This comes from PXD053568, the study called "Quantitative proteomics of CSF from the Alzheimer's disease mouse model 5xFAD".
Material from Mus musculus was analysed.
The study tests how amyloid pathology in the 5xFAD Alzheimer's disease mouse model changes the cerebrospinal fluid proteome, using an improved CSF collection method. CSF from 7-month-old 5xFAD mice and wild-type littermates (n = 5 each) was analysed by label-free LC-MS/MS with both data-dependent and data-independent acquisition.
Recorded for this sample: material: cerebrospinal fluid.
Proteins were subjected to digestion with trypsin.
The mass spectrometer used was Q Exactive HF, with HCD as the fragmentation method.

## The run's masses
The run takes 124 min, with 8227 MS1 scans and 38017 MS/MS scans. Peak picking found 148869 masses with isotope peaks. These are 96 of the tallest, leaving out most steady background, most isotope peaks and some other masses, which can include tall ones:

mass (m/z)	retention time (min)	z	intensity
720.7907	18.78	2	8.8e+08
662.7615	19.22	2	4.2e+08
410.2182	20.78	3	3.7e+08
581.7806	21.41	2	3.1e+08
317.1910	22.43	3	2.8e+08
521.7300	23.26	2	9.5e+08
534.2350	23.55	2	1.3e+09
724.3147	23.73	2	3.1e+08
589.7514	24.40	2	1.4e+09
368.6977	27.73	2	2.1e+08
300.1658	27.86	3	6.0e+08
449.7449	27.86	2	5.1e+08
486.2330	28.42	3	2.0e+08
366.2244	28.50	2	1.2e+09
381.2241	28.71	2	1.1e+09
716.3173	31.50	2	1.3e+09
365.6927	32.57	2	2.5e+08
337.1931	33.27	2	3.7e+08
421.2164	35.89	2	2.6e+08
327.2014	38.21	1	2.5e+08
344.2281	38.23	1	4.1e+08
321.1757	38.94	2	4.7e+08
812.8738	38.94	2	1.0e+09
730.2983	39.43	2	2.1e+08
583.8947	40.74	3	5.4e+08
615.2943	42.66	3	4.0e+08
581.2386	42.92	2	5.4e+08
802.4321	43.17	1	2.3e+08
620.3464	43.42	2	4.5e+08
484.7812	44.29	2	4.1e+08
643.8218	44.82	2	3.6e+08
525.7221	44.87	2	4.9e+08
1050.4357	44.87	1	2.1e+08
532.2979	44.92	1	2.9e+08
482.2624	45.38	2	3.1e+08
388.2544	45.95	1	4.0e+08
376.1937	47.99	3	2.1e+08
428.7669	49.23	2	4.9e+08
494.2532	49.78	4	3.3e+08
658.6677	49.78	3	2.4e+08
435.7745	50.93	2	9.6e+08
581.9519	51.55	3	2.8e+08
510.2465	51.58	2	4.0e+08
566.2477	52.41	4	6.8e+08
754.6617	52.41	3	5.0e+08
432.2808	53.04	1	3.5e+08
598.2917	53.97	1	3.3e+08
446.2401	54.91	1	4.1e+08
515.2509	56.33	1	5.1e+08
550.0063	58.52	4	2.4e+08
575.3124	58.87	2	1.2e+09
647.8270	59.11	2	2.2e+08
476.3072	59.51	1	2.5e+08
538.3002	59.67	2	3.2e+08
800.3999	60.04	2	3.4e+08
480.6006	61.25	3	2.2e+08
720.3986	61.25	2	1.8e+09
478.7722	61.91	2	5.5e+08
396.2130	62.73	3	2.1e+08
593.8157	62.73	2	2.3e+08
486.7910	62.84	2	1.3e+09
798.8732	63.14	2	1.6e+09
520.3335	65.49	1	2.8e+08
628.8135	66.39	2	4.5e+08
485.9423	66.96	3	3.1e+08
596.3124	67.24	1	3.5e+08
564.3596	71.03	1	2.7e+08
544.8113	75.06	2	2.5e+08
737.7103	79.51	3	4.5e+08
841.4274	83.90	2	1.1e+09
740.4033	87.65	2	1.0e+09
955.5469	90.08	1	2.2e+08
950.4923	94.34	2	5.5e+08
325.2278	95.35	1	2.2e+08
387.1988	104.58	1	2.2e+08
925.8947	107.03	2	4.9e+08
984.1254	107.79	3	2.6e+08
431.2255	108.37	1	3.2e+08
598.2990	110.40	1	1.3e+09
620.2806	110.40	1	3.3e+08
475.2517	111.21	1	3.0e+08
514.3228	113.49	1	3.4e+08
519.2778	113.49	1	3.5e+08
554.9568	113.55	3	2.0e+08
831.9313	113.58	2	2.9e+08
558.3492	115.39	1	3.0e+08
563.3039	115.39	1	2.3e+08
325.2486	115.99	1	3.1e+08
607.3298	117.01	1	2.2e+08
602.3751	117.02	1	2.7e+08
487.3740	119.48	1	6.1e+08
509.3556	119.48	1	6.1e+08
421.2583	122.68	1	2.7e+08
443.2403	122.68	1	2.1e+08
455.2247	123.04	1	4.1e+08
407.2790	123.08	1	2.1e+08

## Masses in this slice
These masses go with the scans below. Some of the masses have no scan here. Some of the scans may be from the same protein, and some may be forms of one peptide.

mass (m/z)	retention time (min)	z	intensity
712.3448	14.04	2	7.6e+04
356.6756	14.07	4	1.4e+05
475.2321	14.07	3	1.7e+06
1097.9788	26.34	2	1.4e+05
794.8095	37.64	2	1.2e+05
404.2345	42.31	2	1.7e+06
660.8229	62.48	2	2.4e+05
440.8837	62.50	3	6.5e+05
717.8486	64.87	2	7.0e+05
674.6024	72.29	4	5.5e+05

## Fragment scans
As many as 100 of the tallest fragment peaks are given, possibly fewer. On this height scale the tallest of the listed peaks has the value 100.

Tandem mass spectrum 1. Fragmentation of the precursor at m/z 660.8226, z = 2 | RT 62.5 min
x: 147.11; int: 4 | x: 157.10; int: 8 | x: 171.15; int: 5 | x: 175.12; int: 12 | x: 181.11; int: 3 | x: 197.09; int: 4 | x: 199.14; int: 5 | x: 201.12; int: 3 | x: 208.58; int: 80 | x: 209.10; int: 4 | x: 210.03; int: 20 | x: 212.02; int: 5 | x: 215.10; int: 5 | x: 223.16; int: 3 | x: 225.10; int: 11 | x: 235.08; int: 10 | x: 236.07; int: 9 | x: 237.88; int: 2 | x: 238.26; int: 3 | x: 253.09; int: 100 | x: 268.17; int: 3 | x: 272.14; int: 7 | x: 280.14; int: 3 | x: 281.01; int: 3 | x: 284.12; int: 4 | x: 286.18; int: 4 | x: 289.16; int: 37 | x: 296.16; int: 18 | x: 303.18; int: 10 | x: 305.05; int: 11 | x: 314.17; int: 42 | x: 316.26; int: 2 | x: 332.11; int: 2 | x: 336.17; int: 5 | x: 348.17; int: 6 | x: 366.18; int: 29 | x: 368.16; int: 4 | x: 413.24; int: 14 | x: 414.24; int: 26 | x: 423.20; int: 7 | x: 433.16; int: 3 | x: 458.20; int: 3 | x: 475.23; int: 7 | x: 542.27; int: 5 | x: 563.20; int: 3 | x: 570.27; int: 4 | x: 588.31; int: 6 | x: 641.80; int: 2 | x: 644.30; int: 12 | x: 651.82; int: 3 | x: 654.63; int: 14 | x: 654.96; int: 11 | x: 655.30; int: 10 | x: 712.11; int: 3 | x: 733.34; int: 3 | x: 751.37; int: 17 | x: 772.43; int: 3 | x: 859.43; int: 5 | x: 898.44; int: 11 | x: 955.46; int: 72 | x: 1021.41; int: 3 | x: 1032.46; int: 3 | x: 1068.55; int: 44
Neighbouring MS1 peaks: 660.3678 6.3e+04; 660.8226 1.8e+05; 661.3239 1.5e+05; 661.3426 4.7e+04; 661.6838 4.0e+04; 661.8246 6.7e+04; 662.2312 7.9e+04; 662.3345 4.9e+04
What it could be:
1. DHLGFYIANS[+27.9949]R 85%
Source protein: Inter-alpha-trypsin inhibitor heavy chain H5 (Itih5, Q8BJD1)
Fragment assignments: b2+ = 253.09, y8+ = 955.46, y9+ = 1068.55, b3+ = 366.18, y6+ = 751.37, y1+ = 175.12, y7+ = 898.44, a2+ = 225.10, b2-H2O+ = 235.08, y2-H2O+ = 272.14, b4+ = 423.20, y4+ = 475.23, y5+ = 588.31, b3-H2O+ = 348.17, a5+ = 542.27, internal-GFY = 368.16, b5+ = 570.27, precursor-H2O++ = 651.82, b6+ = 733.34, y4-NH3+ = 458.20

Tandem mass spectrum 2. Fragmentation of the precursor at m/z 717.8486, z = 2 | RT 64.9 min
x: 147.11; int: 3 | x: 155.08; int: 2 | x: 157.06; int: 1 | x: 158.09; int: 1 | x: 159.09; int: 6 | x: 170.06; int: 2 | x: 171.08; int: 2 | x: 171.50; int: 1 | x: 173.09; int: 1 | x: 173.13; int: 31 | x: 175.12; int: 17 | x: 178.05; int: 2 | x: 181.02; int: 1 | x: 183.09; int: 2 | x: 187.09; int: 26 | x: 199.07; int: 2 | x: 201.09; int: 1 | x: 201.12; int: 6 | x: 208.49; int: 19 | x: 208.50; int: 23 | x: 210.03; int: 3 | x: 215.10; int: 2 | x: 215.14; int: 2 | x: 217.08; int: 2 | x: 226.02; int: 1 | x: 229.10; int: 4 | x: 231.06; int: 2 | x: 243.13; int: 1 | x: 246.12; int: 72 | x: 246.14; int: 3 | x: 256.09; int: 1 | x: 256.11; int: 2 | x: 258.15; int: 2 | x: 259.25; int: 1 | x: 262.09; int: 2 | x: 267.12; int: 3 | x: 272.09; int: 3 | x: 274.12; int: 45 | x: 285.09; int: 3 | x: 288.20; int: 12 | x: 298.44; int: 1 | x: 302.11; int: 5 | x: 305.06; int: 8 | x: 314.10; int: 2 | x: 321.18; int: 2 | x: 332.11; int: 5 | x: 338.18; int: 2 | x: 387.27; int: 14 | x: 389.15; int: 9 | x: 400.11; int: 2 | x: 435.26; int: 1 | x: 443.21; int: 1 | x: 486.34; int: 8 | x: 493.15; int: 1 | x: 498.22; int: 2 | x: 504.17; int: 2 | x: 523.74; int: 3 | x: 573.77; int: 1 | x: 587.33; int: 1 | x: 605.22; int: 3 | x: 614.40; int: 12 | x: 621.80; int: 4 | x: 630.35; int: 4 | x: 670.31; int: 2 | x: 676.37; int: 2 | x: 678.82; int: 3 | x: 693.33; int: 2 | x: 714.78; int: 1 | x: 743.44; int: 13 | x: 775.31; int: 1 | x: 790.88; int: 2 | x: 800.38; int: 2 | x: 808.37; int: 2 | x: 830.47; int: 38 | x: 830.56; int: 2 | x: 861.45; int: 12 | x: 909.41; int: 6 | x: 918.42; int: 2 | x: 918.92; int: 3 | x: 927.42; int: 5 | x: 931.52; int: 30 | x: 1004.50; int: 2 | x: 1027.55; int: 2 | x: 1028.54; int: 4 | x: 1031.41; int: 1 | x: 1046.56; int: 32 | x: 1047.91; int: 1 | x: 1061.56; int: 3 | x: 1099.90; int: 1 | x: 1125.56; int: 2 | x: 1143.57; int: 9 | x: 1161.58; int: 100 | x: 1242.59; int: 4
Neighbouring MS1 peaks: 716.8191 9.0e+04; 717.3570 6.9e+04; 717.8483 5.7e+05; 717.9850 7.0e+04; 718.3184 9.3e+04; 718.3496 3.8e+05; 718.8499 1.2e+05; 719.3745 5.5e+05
What it could be:
1. SWDDTSEQVVLR 99%
Source protein: Inter-alpha-trypsin inhibitor heavy chain H5 (Itih5, Q8BJD1)
Fragment assignments: y10+ = 1161.58, a2+ = 246.12, b2+ = 274.12, y7+ = 830.47, y9+ = 1046.56, y8+ = 931.52, y1+ = 175.12, y3+ = 387.27, y6+ = 743.44, y5+ = 614.40, y2+ = 288.20, y10-H2O+ = 1143.57, b3+ = 389.15, y4+ = 486.34, immonium W = 159.09, internal-DDT = 332.11, internal-WD = 302.11, y9-H2O+ = 1028.54, b5+ = 605.22, internal-DT = 217.08, b4+ = 504.17, internal-DD = 231.06, internal-DT-H2O = 199.07, b2-H2O+ = 256.11, internal-DDT-H2O = 314.10, y1-NH3+ = 158.09

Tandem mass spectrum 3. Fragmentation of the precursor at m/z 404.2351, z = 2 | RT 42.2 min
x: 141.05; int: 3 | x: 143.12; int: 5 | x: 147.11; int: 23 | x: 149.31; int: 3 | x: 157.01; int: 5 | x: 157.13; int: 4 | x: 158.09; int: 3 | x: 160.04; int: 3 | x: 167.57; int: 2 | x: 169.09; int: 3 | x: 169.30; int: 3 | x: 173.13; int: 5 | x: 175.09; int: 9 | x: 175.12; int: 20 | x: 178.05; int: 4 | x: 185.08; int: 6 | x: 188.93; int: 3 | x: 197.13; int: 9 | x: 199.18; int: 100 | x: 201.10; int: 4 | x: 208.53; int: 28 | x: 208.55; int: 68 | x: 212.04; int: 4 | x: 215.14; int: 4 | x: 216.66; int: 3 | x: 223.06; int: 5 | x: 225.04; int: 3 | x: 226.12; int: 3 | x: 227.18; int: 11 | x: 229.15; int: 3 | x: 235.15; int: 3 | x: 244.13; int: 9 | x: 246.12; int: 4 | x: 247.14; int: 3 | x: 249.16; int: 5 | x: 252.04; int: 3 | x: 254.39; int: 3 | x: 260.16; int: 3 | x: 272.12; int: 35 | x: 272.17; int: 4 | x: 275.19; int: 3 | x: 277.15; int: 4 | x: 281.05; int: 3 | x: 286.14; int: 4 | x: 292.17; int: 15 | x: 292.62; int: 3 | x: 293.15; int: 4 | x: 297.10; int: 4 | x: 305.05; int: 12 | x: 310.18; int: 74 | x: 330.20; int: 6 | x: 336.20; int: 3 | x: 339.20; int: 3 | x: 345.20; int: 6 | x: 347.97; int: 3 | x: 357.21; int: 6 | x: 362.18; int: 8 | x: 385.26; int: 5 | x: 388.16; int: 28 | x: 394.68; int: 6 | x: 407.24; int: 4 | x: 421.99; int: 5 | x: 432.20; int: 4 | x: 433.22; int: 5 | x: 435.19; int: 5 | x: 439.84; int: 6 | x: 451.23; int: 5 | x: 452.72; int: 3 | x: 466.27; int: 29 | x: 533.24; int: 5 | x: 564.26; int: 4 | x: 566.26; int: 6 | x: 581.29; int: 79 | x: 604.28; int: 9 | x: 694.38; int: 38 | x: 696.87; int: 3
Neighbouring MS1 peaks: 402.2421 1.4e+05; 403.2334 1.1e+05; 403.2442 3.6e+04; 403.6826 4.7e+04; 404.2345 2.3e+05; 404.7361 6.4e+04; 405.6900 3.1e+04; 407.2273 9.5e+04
What it could be:
1. LIDGVYK 95%
Source protein: Inter-alpha-trypsin inhibitor heavy chain H5 (Itih5, Q8BJD1)
Fragment assignments: a2+ = 199.18, y5+ = 581.29, y2+ = 310.18, y6+ = 694.38, internal-DGV = 272.12, y4+ = 466.27, y1+ = 147.11, y2-H2O+ = 292.17, b2+ = 227.18, internal-DGVY = 435.19, internal-IDG = 286.14, y2-NH3+ = 293.15

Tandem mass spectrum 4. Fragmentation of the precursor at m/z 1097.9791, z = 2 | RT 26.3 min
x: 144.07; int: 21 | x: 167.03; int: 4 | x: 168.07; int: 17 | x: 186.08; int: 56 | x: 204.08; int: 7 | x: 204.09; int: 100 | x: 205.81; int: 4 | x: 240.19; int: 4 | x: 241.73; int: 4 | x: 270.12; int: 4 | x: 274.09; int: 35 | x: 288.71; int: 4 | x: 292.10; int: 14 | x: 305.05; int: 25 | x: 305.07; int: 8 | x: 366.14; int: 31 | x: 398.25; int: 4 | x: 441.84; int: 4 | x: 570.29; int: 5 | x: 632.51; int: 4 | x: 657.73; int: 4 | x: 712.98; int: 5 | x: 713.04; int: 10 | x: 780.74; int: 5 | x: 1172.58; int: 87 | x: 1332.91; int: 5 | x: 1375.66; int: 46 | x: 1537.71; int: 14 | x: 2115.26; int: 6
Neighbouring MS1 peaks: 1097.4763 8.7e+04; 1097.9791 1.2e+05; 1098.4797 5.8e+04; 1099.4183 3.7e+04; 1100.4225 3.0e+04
What it could be: no confident match

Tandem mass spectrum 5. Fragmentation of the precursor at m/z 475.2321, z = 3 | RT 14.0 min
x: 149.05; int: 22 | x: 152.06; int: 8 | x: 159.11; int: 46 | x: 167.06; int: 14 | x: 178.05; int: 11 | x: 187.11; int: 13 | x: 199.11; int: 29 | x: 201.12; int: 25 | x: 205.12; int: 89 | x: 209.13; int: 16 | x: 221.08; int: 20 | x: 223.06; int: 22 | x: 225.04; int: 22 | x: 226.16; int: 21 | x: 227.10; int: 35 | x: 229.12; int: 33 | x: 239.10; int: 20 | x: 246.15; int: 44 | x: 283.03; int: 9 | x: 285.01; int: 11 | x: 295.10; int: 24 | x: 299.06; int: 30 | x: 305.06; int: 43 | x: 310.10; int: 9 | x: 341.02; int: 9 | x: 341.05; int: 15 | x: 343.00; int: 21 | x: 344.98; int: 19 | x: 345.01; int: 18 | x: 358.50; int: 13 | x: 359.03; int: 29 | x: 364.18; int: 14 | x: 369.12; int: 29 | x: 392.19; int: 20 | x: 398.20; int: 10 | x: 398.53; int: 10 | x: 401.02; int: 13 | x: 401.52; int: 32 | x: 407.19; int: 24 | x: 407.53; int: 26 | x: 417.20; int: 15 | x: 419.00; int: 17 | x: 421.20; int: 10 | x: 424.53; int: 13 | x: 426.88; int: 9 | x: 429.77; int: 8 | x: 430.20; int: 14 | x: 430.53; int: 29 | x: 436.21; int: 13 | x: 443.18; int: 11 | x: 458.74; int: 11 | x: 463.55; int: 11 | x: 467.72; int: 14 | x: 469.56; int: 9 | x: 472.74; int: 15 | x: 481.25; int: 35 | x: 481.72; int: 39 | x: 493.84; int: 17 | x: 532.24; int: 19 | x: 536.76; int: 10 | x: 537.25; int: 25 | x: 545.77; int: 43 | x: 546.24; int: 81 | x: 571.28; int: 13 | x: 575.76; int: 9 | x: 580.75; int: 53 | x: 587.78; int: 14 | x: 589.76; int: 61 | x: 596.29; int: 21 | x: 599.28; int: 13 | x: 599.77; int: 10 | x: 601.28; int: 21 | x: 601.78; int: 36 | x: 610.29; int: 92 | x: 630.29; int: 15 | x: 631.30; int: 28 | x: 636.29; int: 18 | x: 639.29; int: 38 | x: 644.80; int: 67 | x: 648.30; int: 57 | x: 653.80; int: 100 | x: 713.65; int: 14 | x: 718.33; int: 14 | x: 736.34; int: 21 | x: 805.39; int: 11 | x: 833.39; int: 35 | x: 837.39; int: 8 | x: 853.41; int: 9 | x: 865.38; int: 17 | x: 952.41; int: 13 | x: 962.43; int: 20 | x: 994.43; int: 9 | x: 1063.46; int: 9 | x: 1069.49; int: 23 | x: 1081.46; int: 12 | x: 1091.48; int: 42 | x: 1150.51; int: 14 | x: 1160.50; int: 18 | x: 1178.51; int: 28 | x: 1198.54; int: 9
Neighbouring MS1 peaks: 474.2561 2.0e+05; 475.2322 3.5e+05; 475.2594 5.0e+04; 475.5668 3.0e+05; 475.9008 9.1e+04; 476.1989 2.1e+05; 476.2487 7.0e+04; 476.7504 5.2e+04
What it could be:
1. KPETDRPHEESV 99%
Source protein: Inter-alpha-trypsin inhibitor heavy chain H5 (Itih5, Q8BJD1)
Fragment assignments: b11++ = 653.80, b10++ = 610.29, y2+ = 205.12, b11-H2O++ = 644.80, y11++ = 648.30, b9++ = 545.77, y11-H2O++ = 639.29, b10-NH3++ = 601.78, b8++ = 481.25, b9-NH3++ = 537.25, y9+ = 1069.49, b10-H2O++ = 601.28, b2+ = 226.16, b2-NH3+ = 209.13, b8-NH3++ = 472.74, internal-PETDR = 599.28, y2-H2O+ = 187.11, b5+ = 571.28, internal-PETD = 443.18, y10++ = 599.77, b9-H2O++ = 536.76, y10+ = 1198.54, y7+ = 853.41, precursor-NH3+++ = 469.56

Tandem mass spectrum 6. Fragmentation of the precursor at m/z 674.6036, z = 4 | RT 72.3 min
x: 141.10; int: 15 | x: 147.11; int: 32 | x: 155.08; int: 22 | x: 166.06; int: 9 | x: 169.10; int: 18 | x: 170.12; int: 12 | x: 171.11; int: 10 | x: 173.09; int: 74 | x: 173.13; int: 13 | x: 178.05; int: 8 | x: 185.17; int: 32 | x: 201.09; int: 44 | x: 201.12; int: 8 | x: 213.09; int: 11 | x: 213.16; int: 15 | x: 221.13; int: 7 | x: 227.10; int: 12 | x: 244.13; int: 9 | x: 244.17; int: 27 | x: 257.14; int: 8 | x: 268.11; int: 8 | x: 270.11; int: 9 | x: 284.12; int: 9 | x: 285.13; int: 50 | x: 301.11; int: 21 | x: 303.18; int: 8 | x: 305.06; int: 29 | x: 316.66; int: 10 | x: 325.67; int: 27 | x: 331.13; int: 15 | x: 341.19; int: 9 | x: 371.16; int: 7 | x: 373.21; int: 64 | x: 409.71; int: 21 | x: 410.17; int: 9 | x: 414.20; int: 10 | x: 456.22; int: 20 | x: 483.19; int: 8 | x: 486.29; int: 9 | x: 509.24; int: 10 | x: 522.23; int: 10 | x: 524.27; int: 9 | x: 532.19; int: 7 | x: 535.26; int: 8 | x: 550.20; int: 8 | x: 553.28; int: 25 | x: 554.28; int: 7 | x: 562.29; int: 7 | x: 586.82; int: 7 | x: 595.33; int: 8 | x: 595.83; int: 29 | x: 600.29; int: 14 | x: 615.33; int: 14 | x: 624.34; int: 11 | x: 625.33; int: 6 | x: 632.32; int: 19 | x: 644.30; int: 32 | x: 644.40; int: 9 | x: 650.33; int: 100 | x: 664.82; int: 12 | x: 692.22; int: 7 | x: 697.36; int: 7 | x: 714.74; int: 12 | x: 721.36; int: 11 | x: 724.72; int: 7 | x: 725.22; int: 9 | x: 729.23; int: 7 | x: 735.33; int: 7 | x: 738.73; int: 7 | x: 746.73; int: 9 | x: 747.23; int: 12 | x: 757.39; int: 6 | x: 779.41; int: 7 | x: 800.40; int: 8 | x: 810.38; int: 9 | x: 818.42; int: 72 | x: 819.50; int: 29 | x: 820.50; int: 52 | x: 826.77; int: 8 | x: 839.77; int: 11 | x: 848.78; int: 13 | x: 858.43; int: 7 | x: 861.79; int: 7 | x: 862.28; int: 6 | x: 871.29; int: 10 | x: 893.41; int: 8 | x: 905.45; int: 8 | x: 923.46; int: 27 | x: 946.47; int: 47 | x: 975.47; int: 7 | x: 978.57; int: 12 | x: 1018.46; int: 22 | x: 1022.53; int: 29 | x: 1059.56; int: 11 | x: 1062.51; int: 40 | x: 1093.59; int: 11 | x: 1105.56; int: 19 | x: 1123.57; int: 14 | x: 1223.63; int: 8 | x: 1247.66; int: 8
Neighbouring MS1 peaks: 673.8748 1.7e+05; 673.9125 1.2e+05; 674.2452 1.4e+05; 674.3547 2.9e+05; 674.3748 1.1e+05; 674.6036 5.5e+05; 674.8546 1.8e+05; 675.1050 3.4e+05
What it could be:
1. LVSDHLNSGVTVNGELIGAPAPPN[+0.9840]GHK isolated at M+1 70%
Source protein: Inter-alpha-trypsin inhibitor heavy chain H5 (Itih5, Q8BJD1), if the peptide is right
Fragment assignments: y6+ = 650.33, y8+ = 818.42, y10+ = 946.47, y1+ = 147.11, a2+ = 185.17, b10+ = 1022.53, b9+ = 923.46, y6++ = 325.67, internal-NGE = 301.11, y8++ = 409.71, y4+ = 456.22, b11-H2O+ = 1105.56, b2+ = 213.16, b11+ = 1123.57, y11+ = 1059.56, y7+ = 721.36, internal-NGEL = 414.20, internal-SGV = 244.13, y3+ = 341.19, internal-PN[+0.9840]G = 270.11, b9-H2O+ = 905.45, b14++ = 697.36, b11++ = 562.29, y12++ = 586.82, b7+ = 779.41

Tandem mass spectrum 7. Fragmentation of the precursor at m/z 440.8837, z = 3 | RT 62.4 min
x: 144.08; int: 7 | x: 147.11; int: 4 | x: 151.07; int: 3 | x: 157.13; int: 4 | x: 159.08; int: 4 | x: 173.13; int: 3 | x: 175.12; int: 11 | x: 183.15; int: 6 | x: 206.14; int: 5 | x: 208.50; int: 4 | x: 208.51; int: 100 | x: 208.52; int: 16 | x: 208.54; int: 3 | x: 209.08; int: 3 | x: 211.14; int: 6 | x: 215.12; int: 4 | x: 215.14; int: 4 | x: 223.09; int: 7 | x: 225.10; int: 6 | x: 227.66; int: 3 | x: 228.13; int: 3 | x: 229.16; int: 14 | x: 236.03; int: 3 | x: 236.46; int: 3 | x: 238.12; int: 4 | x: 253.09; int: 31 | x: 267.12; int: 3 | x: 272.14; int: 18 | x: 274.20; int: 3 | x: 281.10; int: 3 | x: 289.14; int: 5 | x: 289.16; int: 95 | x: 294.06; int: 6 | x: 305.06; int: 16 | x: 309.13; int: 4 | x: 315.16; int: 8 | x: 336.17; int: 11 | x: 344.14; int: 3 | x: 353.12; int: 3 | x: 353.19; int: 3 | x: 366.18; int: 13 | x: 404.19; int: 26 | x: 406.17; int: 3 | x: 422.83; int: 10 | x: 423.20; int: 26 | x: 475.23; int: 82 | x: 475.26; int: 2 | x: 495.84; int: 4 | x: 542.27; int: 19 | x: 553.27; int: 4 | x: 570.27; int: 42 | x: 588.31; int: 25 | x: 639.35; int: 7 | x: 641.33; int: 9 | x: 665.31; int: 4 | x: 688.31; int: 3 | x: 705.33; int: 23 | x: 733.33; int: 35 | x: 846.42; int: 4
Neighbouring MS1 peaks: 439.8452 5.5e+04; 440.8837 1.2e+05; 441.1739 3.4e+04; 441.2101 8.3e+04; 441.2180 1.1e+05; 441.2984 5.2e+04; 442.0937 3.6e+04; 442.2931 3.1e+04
The same neutral mass as scan 1, at another charge and at about the same time. The peaks in common include that scan's b2+, b3+, b4+, b5+, b6+, y1+, y4+ and y5+.
What it could be:
1. DHLGFYIANS[+27.9949]R 85%
Source protein: Inter-alpha-trypsin inhibitor heavy chain H5 (Itih5, Q8BJD1)
Fragment assignments: y4+ = 475.23, b5+ = 570.27, b6+ = 733.33, b2+ = 253.09, y3+ = 404.19, b4+ = 423.20, y5+ = 588.31, a6+ = 705.33, a5+ = 542.27, y2-H2O+ = 272.14, b3+ = 366.18, y1+ = 175.12, a2+ = 225.10, y4++ = 238.12, b7+ = 846.42

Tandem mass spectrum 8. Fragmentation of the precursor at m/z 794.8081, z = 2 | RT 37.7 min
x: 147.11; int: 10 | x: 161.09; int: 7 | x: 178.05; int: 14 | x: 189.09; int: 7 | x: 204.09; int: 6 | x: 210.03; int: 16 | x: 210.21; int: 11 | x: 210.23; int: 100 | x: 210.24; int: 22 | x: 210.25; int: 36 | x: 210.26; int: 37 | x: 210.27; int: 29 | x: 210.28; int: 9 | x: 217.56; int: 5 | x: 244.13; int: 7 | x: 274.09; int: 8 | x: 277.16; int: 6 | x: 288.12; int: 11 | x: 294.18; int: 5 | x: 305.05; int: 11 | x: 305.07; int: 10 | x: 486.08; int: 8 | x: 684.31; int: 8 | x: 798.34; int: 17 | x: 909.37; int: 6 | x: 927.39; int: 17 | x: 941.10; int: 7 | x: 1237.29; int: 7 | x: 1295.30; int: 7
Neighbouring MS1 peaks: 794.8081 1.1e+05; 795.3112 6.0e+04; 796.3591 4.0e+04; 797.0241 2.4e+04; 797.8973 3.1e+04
What it could be:
1. TSDDNEENGSDMFK 90%
Source protein: Inter-alpha-trypsin inhibitor heavy chain H5 (Itih5, Q8BJD1)
Fragment assignments: y8+ = 927.39, y7+ = 798.34, y1+ = 147.11, y6+ = 684.31, a2+ = 161.09, b2+ = 189.09, y8-H2O+ = 909.37, y2-NH3+ = 277.16, y2+ = 294.18

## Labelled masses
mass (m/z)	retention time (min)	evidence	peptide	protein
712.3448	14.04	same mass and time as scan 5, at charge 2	KPETDRPHEESV	Itih5
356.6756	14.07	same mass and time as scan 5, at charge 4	KPETDRPHEESV	Itih5
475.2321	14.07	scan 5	KPETDRPHEESV	Itih5
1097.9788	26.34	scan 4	no label	-
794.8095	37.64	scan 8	TSDDNEENGSDMFK	Itih5
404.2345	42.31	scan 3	LIDGVYK	Itih5
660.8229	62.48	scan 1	DHLGFYIANS[+27.9949]R	Itih5
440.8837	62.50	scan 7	DHLGFYIANS[+27.9949]R	Itih5
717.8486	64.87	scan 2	SWDDTSEQVVLR	Itih5
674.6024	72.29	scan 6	LVSDHLNSGVTVNGELIGAPAPPN[+0.9840]GHK isolated at M+1 (uncertain)	Itih5, if the peptide is right

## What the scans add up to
- Scans 1, 2, 3, 5, 7 and 8: 5 peptides of Inter-alpha-trypsin inhibitor heavy chain H5 (Itih5, Q8BJD1). These scans cover residues 23-34, 129-142, 822-832, 914-920 and 941-952 of its 952 residues. Scan 6 may belong here too.